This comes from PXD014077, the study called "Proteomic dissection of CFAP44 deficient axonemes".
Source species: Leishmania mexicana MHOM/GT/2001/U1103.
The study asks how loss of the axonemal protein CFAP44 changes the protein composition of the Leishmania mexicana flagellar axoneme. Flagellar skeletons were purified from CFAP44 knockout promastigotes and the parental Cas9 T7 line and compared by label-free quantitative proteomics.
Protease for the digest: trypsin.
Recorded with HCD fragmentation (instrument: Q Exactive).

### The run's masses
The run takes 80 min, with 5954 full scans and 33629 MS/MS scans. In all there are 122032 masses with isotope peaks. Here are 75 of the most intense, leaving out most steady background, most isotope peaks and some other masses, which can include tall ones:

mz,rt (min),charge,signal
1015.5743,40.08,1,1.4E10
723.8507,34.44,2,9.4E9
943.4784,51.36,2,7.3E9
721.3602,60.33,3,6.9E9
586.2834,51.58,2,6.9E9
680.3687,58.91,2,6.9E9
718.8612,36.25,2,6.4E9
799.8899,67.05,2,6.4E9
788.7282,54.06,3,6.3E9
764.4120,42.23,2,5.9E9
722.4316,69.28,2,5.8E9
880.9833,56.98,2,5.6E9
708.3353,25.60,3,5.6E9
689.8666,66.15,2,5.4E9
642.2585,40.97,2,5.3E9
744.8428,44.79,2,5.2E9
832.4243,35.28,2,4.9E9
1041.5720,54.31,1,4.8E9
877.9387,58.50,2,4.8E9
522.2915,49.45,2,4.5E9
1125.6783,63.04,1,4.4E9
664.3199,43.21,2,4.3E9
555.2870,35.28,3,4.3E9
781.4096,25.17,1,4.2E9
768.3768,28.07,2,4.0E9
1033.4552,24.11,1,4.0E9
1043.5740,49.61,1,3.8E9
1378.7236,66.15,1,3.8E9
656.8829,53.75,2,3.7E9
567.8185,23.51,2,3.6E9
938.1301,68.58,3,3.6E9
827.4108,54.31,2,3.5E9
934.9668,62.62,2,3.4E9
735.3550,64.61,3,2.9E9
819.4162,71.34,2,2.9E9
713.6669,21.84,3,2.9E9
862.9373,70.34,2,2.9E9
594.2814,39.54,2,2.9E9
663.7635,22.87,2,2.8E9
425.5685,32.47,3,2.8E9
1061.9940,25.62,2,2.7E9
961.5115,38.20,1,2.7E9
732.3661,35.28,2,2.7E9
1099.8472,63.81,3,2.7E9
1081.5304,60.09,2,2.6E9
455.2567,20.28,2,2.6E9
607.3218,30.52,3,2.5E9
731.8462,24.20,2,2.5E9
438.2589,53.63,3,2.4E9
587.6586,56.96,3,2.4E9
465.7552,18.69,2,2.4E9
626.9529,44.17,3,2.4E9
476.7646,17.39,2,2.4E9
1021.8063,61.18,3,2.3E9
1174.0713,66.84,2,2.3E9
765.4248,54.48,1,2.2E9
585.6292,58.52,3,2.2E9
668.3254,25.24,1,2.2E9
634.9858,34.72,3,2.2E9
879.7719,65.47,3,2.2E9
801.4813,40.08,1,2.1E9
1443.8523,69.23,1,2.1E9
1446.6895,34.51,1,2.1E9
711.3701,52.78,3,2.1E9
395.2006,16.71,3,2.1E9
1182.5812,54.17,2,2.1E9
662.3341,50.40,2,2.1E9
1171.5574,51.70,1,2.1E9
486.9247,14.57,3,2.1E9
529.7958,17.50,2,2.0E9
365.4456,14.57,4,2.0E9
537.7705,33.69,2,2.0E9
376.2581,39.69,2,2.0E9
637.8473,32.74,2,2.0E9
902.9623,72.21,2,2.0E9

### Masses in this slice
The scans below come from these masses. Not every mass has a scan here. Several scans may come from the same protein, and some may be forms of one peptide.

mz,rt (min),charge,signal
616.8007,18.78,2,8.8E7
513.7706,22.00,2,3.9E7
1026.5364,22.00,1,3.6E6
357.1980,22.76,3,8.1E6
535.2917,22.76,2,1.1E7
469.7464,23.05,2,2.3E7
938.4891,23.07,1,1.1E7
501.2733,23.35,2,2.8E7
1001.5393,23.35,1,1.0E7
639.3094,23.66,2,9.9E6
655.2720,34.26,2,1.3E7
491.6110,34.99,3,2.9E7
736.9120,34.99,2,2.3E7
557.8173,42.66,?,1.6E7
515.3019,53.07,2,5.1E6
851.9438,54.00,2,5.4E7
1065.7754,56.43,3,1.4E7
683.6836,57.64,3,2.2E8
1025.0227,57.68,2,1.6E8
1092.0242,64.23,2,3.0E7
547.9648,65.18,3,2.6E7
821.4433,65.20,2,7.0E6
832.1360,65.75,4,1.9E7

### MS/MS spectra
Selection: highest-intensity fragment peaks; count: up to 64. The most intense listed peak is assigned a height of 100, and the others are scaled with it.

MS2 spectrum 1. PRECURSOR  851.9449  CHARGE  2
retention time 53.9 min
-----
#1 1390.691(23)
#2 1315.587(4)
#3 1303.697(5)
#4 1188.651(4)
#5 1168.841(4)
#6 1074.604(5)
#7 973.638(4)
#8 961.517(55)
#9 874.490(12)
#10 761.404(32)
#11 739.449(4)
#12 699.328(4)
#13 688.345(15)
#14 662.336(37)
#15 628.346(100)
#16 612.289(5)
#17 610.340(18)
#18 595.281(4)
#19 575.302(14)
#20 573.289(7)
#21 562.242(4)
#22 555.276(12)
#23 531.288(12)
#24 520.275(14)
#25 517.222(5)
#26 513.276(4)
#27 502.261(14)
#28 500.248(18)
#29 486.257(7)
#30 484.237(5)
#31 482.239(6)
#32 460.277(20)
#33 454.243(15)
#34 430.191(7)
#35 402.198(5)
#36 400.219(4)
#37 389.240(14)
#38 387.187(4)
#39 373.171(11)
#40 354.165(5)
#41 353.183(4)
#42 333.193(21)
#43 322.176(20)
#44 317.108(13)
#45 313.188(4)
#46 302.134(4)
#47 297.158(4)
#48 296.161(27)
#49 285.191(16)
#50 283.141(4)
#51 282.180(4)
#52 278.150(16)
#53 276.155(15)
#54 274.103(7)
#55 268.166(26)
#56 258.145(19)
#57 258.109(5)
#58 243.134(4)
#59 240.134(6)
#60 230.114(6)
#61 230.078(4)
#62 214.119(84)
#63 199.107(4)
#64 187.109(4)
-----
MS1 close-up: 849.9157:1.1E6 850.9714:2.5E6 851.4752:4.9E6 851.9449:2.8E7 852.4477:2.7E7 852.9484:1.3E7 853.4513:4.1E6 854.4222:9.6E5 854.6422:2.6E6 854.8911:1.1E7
Sequence: AAAVSDNISIVSDAIEK
ID confidence: firm, 99%
Other contenders: nothing close
Fragment matches:
ion	m/z
internal VS	187.109
b3	214.119
internal DN	230.078
internal IE	243.134
y2-H2O	258.145
internal SDA	274.103
y2	276.155
a4	285.191
internal VSD	302.134
b4	313.188
internal SDN	317.108
internal AVSD	373.171
internal SDAI	387.187
y3	389.240
b5	400.219
internal SDNI	430.191
y4	460.277
y5	575.302
y6	662.336
y7	761.404
y8	874.490
y9	961.517
y10	1074.604
y11	1188.651
y12	1303.697
y13	1390.691

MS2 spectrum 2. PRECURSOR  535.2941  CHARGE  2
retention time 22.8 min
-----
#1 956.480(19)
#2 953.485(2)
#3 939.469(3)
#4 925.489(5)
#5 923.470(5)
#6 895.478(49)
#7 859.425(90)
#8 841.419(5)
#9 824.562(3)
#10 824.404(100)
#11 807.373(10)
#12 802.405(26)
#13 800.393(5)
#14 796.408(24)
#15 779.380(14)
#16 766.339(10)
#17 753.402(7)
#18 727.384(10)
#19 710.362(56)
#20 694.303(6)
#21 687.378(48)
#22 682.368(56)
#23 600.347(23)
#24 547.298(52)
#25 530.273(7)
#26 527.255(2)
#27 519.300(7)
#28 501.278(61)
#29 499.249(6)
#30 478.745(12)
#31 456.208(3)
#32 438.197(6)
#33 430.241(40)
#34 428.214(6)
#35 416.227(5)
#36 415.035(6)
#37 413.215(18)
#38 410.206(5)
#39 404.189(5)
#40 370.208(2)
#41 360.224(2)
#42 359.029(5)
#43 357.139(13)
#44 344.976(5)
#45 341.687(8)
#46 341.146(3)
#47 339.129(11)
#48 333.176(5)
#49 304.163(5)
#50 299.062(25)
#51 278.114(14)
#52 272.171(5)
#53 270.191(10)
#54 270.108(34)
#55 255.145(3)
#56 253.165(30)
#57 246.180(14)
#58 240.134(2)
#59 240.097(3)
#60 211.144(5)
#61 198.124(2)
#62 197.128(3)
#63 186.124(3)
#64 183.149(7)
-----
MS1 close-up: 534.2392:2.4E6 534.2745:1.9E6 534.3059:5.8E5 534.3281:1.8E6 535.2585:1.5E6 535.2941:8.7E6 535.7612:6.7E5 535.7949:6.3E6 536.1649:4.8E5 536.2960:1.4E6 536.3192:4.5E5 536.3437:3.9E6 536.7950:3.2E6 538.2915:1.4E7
Sequence: IRYNYNVK
ID confidence: firm, 99%
Other contenders: nothing close
Fragment matches:
ion	m/z
y2	246.180
b2-NH3	253.165
b2	270.191
y3	360.224
b6-NH3 2+	404.189
b3-NH3	416.227
y7 2+	478.745
a4	519.300
b4-NH3	530.273
b4	547.298
a5	682.368
b5	710.362
a6	796.408
y6	800.393
b6-NH3	807.373
b6	824.404
a7	895.478
b7	923.470
y7-NH3	939.469
y7	956.480

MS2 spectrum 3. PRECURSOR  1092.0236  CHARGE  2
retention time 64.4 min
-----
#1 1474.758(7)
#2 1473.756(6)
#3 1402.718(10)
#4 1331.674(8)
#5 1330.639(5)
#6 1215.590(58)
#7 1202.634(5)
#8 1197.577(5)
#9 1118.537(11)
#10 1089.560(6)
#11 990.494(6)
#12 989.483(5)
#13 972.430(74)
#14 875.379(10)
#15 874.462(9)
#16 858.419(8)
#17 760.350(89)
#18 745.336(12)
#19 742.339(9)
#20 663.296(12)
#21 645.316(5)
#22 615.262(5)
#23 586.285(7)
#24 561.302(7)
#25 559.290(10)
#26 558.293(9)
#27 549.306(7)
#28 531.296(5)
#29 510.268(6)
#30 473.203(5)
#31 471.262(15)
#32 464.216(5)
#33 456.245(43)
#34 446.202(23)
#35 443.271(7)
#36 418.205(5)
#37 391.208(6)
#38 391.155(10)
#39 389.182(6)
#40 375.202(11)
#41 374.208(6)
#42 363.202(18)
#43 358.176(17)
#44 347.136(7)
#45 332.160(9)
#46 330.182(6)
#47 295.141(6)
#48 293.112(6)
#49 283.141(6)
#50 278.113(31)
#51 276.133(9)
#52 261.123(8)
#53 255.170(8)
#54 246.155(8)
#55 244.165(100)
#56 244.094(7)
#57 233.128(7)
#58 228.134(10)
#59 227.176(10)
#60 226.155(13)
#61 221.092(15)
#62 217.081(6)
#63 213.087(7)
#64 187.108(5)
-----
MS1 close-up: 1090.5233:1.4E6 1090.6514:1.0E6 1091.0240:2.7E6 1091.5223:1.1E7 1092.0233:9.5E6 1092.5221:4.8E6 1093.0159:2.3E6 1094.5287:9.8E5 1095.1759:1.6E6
Sequence: SVYGGLFQDPPYLSSDPDPK selected as M+1
ID confidence: good, 90%
Other contenders: nothing close
Fragment matches:
ion	m/z
b2	187.108
y2-H2O	226.155
internal GGL	228.134
y2	244.165
internal YGG	278.113
b3-H2O	332.160
internal PPY	358.176
internal PYL	374.208
internal GGLF	375.202
b4-H2O	389.182
b5-H2O	446.202
y4	456.245
b5	464.216
internal PPYL	471.262
internal DPPY	473.203
internal PPYLS	558.293
b6-H2O	559.290
internal PYLSSD	663.296
y7	745.336
y8	858.419
y10	1118.537
y11-H2O	1197.577
y11	1215.590

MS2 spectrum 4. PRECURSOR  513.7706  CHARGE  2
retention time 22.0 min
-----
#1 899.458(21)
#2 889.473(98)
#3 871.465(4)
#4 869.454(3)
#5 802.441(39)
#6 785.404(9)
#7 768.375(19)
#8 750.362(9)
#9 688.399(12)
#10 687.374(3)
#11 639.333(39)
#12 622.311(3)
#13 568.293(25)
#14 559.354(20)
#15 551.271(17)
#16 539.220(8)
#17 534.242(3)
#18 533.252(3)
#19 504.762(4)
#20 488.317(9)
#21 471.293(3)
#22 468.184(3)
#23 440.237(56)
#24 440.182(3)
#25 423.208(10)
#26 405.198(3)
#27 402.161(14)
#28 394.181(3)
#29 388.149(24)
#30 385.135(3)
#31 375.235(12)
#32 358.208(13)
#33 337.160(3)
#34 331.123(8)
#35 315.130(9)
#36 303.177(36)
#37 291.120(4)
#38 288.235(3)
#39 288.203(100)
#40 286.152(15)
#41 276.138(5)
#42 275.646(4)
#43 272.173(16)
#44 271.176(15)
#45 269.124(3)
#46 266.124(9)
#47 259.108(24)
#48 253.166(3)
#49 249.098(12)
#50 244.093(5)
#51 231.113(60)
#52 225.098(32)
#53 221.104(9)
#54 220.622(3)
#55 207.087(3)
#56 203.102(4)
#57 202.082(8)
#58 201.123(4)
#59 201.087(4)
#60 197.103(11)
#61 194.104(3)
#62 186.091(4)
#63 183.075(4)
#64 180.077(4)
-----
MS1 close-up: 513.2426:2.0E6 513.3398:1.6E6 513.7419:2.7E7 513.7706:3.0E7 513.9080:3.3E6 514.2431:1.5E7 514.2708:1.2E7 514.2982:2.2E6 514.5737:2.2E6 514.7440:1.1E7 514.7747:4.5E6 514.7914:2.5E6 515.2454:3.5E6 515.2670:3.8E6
Sequence: HSNEAISLR
ID confidence: firm, 99%
Other contenders: nothing close
Fragment matches:
ion	m/z
internal EA-H2O	183.075
a2	197.103
internal EA	201.087
internal IS	201.123
internal SN	202.082
b2-H2O	207.087
b2	225.098
internal NE	244.093
y2-NH3	271.176
y2	288.203
internal NEA	315.130
internal SNE	331.123
y3-NH3	358.208
y3	375.235
internal SNEA	402.161
b4	468.184
y4-NH3	471.293
y4	488.317
precursor-H2O 2+	504.762
b5	539.220
y5	559.354
y6	688.399
y7	802.441
y8-H2O	871.465
y8	889.473

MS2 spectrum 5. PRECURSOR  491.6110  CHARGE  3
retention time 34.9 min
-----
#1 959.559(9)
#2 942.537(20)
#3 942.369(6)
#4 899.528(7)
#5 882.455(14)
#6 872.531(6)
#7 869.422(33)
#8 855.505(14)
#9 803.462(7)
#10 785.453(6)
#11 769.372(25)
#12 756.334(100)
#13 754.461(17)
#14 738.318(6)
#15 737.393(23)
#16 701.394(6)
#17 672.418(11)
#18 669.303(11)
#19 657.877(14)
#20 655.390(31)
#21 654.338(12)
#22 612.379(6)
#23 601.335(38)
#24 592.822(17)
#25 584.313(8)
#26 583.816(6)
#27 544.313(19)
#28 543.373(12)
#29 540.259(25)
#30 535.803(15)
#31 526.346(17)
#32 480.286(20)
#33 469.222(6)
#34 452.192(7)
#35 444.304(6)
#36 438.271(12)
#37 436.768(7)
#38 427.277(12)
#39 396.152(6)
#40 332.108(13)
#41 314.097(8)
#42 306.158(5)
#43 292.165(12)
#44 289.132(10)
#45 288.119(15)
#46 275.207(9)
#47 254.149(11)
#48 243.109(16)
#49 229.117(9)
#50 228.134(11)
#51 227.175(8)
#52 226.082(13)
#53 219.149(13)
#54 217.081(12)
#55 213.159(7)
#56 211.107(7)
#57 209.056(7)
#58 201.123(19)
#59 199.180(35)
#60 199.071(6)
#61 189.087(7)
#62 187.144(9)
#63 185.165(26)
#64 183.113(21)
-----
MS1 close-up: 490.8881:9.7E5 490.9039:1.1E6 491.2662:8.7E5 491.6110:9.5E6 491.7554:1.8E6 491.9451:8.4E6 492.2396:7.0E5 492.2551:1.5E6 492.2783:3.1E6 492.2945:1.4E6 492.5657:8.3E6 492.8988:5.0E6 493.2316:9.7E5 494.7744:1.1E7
Sequence: ASLNQSTVEVLRR
ID confidence: firm, 99%
Other contenders: nothing close
Fragment matches:
ion	m/z
b3-H2O	254.149
y3-NH3	427.277
y7 2+	436.768
y3	444.304
y8 2+	480.286
y4-NH3	526.346
y9-NH3 2+	535.803
y4	543.373
y9 2+	544.313
y10-NH3 2+	592.822
y10 2+	601.335
y5-NH3	655.390
y11 2+	657.877
y5	672.418
y12 2+	701.394
y6-NH3	754.461
y7-NH3	855.505
y7	872.531
y8-NH3	942.537
y8	959.559

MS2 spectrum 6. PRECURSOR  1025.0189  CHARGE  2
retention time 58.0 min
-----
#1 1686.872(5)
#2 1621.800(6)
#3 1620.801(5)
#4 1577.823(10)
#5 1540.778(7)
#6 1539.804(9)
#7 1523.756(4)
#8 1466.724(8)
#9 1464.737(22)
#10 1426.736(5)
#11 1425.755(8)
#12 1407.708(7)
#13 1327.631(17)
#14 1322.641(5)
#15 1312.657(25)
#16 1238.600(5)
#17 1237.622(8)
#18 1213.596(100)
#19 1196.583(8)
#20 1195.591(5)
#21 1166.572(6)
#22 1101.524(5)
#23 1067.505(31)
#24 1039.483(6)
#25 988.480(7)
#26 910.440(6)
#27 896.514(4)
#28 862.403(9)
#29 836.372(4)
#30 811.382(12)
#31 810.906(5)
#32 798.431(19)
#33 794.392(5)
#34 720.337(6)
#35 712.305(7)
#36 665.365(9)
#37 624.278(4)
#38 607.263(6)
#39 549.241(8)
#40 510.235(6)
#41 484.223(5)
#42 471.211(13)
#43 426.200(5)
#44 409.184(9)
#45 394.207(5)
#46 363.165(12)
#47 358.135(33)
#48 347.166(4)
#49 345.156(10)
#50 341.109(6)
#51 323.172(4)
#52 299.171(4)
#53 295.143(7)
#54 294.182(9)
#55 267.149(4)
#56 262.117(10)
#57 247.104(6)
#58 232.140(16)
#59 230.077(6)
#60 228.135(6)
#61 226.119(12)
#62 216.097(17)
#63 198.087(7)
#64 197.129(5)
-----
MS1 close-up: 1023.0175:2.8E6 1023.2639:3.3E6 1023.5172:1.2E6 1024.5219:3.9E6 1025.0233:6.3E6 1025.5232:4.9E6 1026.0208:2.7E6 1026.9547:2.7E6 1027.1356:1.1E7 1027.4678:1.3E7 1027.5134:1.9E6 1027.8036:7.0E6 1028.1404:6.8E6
Sequence: NTFFNIVPQGHEYVVER
ID confidence: firm, 99%
Other contenders: nothing close
Fragment matches:
ion	m/z
internal VP	197.129
b2-H2O	198.087
b2	216.097
internal PQ	226.119
internal NI	228.135
internal FN	262.117
internal FF-CO	267.149
internal FF	295.143
b3-H2O	345.156
b3	363.165
internal FFN	409.184
b4	510.235
internal PQGHE	549.241
b5-NH3	607.263
b5	624.278
y5	665.365
internal PQGHEY	712.305
b6-NH3	720.337
y6	794.392
y8	988.480
b10-NH3	1101.524
y10-H2O	1195.591
y10-NH3	1196.583
y10	1213.596
b11-H2O	1237.622
b11-NH3	1238.600
y11	1312.657
y12	1425.755
y13	1539.804
y14	1686.872
Looks chimeric with: NDQLIGGLAVPC(cam)NVLHDGR/2 at m/z 1024.52, with b2 230.077, y2 232.140, y3 347.166, b3 358.135, y4 484.223, y9 1067.505, y10 1166.572, y13 1407.708, y14 1464.737, y15 1577.823

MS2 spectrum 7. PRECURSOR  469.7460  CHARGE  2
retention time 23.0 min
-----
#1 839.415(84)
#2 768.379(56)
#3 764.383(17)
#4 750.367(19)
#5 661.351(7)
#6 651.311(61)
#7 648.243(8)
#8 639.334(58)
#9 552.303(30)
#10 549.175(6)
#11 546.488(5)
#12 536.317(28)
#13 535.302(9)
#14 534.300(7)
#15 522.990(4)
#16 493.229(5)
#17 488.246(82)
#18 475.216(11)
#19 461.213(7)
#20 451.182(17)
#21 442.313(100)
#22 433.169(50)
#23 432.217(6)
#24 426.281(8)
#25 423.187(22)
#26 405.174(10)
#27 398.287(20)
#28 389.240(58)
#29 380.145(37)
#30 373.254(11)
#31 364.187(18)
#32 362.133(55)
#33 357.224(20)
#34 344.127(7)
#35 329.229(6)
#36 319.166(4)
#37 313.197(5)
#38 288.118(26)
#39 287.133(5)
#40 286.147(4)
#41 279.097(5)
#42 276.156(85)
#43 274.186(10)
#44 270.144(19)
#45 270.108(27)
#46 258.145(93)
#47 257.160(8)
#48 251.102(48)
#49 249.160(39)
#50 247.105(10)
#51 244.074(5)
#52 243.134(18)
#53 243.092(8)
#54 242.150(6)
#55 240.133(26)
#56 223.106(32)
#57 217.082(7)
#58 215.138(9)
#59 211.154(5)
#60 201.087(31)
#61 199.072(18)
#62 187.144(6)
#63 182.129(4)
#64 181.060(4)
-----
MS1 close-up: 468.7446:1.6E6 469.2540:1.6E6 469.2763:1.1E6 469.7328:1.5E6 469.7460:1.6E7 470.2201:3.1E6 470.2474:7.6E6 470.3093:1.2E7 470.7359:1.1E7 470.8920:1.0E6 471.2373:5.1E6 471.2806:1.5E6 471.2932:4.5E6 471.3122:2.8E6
Sequence: VAESYIEK
ID confidence: firm, 99%
Other contenders: nothing close
Fragment matches:
ion	m/z
y2-H2O	258.145
internal AES-H2O	270.108
y2	276.156
internal AES	288.118
internal ESY-H2O	362.133
internal SYI	364.187
internal ESY	380.145
y3	389.240
internal AESY	451.182
internal ESYI	493.229
y4	552.303
y5	639.334
y6-H2O	750.367
y6	768.379
y7	839.415

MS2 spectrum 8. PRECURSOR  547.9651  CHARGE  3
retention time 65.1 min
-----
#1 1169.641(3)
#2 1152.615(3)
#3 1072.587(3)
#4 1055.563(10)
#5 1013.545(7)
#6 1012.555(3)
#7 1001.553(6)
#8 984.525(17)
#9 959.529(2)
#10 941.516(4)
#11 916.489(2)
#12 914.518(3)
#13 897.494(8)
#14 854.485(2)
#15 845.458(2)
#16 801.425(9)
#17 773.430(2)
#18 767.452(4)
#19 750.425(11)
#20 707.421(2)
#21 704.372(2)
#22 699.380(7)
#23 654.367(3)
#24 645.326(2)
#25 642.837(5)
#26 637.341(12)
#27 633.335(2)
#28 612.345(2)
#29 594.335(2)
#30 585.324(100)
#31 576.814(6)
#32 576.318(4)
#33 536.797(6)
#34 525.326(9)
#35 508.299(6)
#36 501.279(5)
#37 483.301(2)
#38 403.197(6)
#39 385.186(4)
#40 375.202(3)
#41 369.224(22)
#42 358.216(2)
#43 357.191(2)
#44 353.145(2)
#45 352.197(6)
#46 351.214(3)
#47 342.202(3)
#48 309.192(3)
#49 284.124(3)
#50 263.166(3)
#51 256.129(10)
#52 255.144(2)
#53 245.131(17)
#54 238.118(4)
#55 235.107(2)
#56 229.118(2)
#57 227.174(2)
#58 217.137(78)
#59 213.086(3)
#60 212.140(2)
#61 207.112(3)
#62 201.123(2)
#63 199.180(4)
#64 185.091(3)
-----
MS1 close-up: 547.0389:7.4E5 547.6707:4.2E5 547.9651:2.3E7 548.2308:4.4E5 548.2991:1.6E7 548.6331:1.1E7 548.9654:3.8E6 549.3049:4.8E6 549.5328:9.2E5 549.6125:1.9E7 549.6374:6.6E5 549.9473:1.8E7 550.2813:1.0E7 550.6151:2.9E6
Sequence: MLLDPASFIERPPR
ID confidence: firm, 99%
Other contenders: nothing close
Fragment matches:
ion	m/z
internal DP-CO	185.091
internal LL-CO	199.180
internal LD-CO	201.123
internal SF-CO	207.112
internal DP	213.086
a2	217.137
internal LL	227.174
internal LD	229.118
internal SF	235.107
internal PAS-H2O	238.118
b2	245.131
y2-NH3	255.144
internal PAS	256.129
y4 2+	263.166
internal DPA	284.124
internal LLD	342.202
y3-H2O	351.214
y3-NH3	352.197
b3	358.216
y3	369.224
internal PASF	403.197
y8 2+	501.279
y4-NH3	508.299
y4	525.326
y9 2+	536.797
y10-H2O 2+	576.318
y10-NH3 2+	576.814
y10 2+	585.324
y11 2+	642.837
internal PASFIE	645.326
y5	654.367
y12 2+	699.380
y6-NH3	750.425
y6	767.452
y7-NH3	897.494
y7	914.518
y8-NH3	984.525
y8	1001.553
y9-NH3	1055.563
y9	1072.587
y10-NH3	1152.615
y10	1169.641

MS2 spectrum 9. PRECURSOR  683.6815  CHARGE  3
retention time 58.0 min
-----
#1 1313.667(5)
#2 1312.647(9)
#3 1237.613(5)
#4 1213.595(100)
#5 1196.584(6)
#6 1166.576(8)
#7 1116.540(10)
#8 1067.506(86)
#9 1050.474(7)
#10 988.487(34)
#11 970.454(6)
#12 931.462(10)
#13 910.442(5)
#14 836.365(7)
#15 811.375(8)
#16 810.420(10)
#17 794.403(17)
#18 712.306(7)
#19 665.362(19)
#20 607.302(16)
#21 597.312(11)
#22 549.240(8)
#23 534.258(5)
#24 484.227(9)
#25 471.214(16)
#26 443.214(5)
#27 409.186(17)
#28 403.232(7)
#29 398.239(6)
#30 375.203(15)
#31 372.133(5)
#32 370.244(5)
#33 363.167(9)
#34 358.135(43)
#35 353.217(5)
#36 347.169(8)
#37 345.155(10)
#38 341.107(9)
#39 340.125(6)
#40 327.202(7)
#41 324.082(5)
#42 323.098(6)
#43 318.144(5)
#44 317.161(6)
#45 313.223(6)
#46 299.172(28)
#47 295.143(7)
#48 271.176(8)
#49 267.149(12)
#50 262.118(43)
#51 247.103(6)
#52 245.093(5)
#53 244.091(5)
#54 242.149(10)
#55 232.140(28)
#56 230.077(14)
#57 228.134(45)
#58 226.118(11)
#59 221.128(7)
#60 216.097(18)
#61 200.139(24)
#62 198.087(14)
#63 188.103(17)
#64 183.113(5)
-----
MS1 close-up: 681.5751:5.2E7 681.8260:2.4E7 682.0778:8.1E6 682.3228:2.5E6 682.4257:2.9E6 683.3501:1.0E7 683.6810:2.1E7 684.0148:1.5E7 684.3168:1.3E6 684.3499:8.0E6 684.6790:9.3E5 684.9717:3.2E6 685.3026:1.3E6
The same neutral mass as scan 6, in a different charge state and at about the same time. The peaks in common include scan 6's b2, b3, y5, y6, y8, y10 and y11.
Sequence: NTFFNIVPQGHEYVVER
ID confidence: firm, 99%
Other contenders: nothing close
Fragment matches:
ion	m/z
a2	188.103
b2-H2O	198.087
b2	216.097
internal NIV	327.202
b3-H2O	345.155
b3	363.167
internal FNI	375.203
y3	403.232
internal FFN	409.186
internal PQGHE	549.240
y10 2+	607.302
y5	665.362
internal PQGHEY	712.306
y6	794.403
y7	931.462
y8	988.487
y9	1116.540
y10-NH3	1196.584
y10	1213.595
b11-H2O	1237.613
y11	1312.647
Looks chimeric with: NDQLIGGLAVPC(cam)NVLHDGR/3 at m/z 683.35, with b2 230.077, y2 232.140, y3 347.169, b3 358.135, y4 484.227, y5 597.312, y7 810.420, y8 970.454, y9 1067.506, y10 1166.576

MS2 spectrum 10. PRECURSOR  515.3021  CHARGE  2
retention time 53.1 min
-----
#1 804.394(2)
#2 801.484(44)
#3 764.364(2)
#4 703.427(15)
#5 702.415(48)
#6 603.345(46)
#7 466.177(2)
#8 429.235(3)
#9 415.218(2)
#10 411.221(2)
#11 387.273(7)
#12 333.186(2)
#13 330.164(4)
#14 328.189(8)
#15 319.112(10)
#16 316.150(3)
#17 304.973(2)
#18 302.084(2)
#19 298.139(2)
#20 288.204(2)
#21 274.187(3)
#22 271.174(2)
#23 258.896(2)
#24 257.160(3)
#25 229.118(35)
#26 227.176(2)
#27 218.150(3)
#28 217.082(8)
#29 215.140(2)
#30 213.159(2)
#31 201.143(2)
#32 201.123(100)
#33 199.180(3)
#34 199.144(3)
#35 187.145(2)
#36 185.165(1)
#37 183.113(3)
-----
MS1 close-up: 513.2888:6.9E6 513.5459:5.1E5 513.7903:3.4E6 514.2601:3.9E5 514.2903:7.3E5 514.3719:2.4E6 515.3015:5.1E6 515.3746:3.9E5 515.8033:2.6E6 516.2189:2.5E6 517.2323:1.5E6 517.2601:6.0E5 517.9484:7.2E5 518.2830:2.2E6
Sequence: DIVVSELVR
ID confidence: firm, 99%
Other contenders: nothing close
Fragment matches:
ion	m/z
internal IV-CO	185.165
internal VV	199.144
a2	201.123
internal IV	213.159
internal SE	217.082
b2	229.118
y2-NH3	257.160
y2	274.187
internal VSE-H2O	298.139
internal VSE	316.150
b3	328.189
internal SEL	330.164
y3	387.273
internal VVSE	415.218
internal VSEL	429.235
y5	603.345
y6	702.415
y7	801.484

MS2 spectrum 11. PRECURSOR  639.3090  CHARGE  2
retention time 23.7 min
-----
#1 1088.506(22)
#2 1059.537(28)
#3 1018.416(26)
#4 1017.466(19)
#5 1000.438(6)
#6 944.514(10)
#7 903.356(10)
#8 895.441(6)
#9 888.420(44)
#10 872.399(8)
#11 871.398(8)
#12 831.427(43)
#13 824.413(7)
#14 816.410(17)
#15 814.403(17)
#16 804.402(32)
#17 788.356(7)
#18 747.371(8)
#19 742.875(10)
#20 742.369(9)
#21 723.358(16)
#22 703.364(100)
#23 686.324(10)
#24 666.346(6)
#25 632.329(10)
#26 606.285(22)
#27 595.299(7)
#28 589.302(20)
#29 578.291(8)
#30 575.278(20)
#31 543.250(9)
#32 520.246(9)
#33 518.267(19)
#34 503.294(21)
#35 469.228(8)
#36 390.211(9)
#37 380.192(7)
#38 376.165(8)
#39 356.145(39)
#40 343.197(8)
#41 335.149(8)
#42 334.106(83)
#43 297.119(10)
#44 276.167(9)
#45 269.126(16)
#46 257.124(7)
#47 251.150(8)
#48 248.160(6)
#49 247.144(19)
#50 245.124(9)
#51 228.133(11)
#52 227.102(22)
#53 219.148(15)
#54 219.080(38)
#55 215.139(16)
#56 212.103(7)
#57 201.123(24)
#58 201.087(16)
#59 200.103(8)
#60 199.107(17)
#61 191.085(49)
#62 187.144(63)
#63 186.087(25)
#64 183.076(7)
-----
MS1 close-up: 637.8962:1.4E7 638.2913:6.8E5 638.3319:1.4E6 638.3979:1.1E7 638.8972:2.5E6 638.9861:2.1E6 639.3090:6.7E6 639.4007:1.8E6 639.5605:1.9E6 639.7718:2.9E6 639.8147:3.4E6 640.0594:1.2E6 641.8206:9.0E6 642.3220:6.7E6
Sequence: SMDLQAEAERK
ID confidence: firm, 99%
Other contenders: nothing close
Fragment matches:
ion	m/z
a2	191.085
b2	219.080
b3	334.106
y4	503.294
y5	632.329
y6	703.364
y7-NH3	814.403
y7	831.427
y8	944.514
y9	1059.537

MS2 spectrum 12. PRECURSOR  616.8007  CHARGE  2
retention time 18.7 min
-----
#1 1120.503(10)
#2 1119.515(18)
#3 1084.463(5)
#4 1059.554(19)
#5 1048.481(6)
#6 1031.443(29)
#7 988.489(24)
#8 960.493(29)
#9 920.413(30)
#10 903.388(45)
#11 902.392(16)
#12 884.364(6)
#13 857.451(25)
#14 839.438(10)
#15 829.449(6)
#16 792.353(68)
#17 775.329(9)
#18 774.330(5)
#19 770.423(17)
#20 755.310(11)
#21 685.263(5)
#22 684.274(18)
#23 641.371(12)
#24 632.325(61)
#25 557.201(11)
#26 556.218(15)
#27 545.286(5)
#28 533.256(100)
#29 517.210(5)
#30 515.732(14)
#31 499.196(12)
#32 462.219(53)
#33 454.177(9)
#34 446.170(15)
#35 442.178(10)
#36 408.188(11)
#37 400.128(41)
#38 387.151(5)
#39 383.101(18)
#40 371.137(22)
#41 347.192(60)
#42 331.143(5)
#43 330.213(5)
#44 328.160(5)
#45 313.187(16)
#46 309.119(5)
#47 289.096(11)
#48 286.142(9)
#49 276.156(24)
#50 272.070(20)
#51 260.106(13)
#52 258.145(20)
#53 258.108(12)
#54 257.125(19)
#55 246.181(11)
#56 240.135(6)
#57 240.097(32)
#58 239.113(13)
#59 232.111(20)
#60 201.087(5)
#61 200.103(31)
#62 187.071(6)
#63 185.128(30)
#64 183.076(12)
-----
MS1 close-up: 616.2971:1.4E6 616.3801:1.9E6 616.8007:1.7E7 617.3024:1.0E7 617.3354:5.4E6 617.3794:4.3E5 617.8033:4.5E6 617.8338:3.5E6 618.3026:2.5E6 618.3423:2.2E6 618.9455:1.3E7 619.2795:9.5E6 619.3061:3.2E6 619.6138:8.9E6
Sequence: IAQQC(cam)VADAEK
ID confidence: firm, 99%
Other contenders: nothing close
Fragment matches:
ion	m/z
internal AE-H2O	183.076
b2	185.128
internal AD	187.071
internal AQ	200.103
internal AE	201.087
internal C(cam)V-CO	232.111
internal QQ	257.125
internal ADA	258.108
y2-H2O	258.145
internal C(cam)V	260.106
y2	276.156
internal VAD	286.142
internal QC(cam)	289.096
b3	313.187
internal AQQ	328.160
internal C(cam)VA	331.143
y3	347.192
internal ADAE	387.151
internal C(cam)VAD	446.170
y4	462.219
y9-H2O 2+	515.732
y5	533.256
y6	632.325
y7-NH3	775.329
y7	792.353
y8-NH3	903.388
y8	920.413
y9-NH3	1031.443
y9	1048.481
y10	1119.515

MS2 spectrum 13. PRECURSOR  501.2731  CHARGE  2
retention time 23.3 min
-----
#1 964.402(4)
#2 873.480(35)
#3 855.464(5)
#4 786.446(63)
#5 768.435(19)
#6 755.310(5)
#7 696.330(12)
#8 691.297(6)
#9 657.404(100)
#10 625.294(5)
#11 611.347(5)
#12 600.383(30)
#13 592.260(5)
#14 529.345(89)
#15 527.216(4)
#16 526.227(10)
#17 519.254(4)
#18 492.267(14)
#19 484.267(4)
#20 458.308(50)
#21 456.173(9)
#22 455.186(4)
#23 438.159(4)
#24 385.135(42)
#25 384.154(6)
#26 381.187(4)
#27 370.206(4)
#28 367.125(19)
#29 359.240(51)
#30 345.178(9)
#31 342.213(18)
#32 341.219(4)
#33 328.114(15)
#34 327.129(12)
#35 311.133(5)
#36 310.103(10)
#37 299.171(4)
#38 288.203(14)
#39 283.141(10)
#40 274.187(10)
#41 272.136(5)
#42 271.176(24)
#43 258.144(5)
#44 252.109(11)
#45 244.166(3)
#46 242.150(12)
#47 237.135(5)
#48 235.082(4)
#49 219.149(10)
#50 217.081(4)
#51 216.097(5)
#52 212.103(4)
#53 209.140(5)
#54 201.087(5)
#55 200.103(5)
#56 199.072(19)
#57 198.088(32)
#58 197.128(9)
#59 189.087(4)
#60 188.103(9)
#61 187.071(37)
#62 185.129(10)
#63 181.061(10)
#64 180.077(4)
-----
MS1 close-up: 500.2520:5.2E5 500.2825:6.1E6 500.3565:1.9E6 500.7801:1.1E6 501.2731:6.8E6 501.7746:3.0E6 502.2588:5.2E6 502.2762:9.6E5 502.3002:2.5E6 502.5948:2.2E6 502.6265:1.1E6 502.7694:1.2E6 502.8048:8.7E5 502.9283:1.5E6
Sequence: QSEGAAVAIR
ID confidence: firm, 99%
Other contenders: nothing close
Fragment matches:
ion	m/z
internal AI	185.129
internal EG	187.071
a2	188.103
internal SE-CO	189.087
b2-H2O	198.088
b2-NH3	199.072
internal GAA	200.103
b2	216.097
internal SE	217.081
internal AAV	242.150
y2-NH3	271.176
y2	288.203
internal GAAV	299.171
b3-H2O	327.129
b3-NH3	328.114
y3-NH3	342.213
y3	359.240
b4-H2O	384.154
b4-NH3	385.135
b5-H2O	455.186
b5-NH3	456.173
y4	458.308
precursor-H2O 2+	492.267
b6-H2O	526.227
y5	529.345
y6	600.383
b7-H2O	625.294
y7	657.404
b8-H2O	696.330
y8-H2O	768.435
y8	786.446
y9-H2O	855.464
y9	873.480

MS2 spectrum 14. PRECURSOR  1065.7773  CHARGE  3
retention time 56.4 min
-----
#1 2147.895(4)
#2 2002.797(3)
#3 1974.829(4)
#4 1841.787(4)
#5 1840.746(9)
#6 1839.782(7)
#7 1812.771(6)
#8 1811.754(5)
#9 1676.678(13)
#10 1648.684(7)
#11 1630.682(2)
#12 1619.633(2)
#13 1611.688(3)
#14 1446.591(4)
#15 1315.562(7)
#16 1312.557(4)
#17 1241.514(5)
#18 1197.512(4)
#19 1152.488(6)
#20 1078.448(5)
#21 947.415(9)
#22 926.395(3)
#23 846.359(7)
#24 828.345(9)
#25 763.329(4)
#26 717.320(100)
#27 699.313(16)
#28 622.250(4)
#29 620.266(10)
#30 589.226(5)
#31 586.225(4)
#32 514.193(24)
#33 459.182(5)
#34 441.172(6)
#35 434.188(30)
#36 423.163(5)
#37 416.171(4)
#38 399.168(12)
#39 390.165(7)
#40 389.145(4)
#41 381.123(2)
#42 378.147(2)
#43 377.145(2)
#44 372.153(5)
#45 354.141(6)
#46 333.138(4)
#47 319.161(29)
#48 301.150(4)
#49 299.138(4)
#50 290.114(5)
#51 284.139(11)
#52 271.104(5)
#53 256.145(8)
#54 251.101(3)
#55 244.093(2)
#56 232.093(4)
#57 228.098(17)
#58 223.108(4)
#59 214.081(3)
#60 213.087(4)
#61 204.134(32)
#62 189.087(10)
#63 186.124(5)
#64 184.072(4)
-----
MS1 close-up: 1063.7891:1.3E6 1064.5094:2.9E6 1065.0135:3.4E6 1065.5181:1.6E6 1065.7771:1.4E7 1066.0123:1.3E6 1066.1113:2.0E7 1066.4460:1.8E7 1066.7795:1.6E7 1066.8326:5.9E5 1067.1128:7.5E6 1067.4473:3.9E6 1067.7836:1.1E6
Sequence: STGSGSYYGC(cam)FQNRPYEYMTEPWDDGK
ID confidence: firm, 99%
Other contenders: nothing close
Fragment matches:
ion	m/z
y2-H2O	186.124
b2	189.087
y2	204.134
internal SGS-H2O	214.081
internal SY-CO	223.108
b3-H2O	228.098
internal SGS	232.093
internal SY	251.101
internal PW-CO	256.145
internal PW	284.139
y3-H2O	301.150
y3	319.161
b4	333.138
b5-H2O	372.153
internal YGC(cam)	381.123
b5	390.165
internal PWD	399.168
y4-H2O	416.171
y4	434.188
b6-H2O	459.182
internal PWDD	514.193
y5	620.266
b7-H2O	622.250
y6-H2O	699.313
y6	717.320
y7-H2O	828.345
y7	846.359
y8	947.415
y9	1078.448
y10	1241.514
y13	1630.682

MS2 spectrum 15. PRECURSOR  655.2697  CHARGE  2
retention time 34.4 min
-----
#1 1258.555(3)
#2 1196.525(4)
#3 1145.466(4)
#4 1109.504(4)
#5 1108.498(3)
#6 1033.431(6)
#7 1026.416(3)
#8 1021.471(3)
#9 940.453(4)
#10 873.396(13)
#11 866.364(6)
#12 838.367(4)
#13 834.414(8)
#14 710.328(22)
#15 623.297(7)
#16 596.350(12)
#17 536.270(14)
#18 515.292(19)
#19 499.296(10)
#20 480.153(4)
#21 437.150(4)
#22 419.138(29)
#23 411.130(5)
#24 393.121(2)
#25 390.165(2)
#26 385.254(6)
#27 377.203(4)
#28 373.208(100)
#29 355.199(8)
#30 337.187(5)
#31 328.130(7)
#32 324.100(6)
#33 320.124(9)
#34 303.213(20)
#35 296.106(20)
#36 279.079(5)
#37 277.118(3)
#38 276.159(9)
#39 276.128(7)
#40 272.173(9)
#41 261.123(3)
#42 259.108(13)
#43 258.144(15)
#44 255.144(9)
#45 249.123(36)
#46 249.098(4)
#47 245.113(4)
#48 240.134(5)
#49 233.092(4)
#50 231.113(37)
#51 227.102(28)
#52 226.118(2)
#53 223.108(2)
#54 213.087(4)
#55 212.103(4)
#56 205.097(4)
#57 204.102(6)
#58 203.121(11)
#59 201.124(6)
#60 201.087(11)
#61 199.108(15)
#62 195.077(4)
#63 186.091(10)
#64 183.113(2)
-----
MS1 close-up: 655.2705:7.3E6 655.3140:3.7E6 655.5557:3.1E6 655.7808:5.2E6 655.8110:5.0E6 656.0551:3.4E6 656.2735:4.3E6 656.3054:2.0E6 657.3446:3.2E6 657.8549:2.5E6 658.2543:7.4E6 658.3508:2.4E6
Sequence: EFC(cam)YSSYPEK
ID confidence: good, 90%
Other contenders: nothing close
Fragment matches:
ion	m/z
internal PE-CO	199.108
internal PE	227.102
a2	249.123
y2-H2O	258.144
b2-H2O	259.108
internal YP	261.123
y2	276.159
b2	277.118
internal C(cam)Y-CO	296.106
internal C(cam)Y	324.100
y3-H2O	355.199
y3	373.208
internal YPE	390.165
internal C(cam)YS-H2O	393.121
internal C(cam)YS	411.130
b3-H2O	419.138
b3	437.150
y4	536.270
y5	623.297
y6	710.328
y7	873.396
y8	1033.431

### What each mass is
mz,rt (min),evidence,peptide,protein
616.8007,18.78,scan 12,IAQQC(cam)VADAEK,Stomatin-like protein (E9AKL0)
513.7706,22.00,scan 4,HSNEAISLR,Stomatin-like protein (E9AKL0)
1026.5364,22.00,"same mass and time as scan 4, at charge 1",HSNEAISLR,Stomatin-like protein (E9AKL0)
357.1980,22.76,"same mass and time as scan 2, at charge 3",IRYNYNVK,Stomatin-like protein (E9AKL0)
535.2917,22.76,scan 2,IRYNYNVK,Stomatin-like protein (E9AKL0)
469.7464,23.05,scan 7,VAESYIEK,Stomatin-like protein (E9AKL0)
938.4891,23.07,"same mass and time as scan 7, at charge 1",VAESYIEK,Stomatin-like protein (E9AKL0)
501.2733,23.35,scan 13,QSEGAAVAIR,Stomatin-like protein (E9AKL0)
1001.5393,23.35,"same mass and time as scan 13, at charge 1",QSEGAAVAIR,Stomatin-like protein (E9AKL0)
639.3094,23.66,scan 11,SMDLQAEAERK,Stomatin-like protein (E9AKL0)
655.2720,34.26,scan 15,EFC(cam)YSSYPEK,Uncharacterized protein (E9ALG8)
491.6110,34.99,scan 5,ASLNQSTVEVLRR,Stomatin-like protein (E9AKL0)
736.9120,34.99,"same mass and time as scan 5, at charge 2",ASLNQSTVEVLRR,Stomatin-like protein (E9AKL0)
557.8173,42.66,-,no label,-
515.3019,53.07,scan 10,DIVVSELVR,Stomatin-like protein (E9AKL0)
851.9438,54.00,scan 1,AAAVSDNISIVSDAIEK,Stomatin-like protein (E9AKL0)
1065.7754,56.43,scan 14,STGSGSYYGC(cam)FQNRPYEYMTEPWDDGK,Uncharacterized protein (E9ALG8)
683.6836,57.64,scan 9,NTFFNIVPQGHEYVVER,Stomatin-like protein (E9AKL0)
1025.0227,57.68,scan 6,NTFFNIVPQGHEYVVER,Stomatin-like protein (E9AKL0)
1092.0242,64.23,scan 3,SVYGGLFQDPPYLSSDPDPK selected as M+1,Uncharacterized protein (E9ALG8)
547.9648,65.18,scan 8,MLLDPASFIERPPR,Stomatin-like protein (E9AKL0)
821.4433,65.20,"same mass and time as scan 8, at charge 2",MLLDPASFIERPPR,Stomatin-like protein (E9AKL0)
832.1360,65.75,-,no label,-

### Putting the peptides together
- Scans 1, 2, 4, 5, 6, 7, 8, 9, 10, 11, 12 and 13: 11 peptides of Stomatin-like protein (LMXM_05_1040, E9AKL0). These scans cover residues 45-75, 97-104, 175-187, 203-211, 213-223, 247-257, 263-272, 275-291 and 294-310 of its 357 residues.
- Scans 3, 14 and 15: 3 peptides of Uncharacterized protein (LMXM_08_29_2560, E9ALG8). These scans cover residues 88-107 and 185-221 of its 424 residues.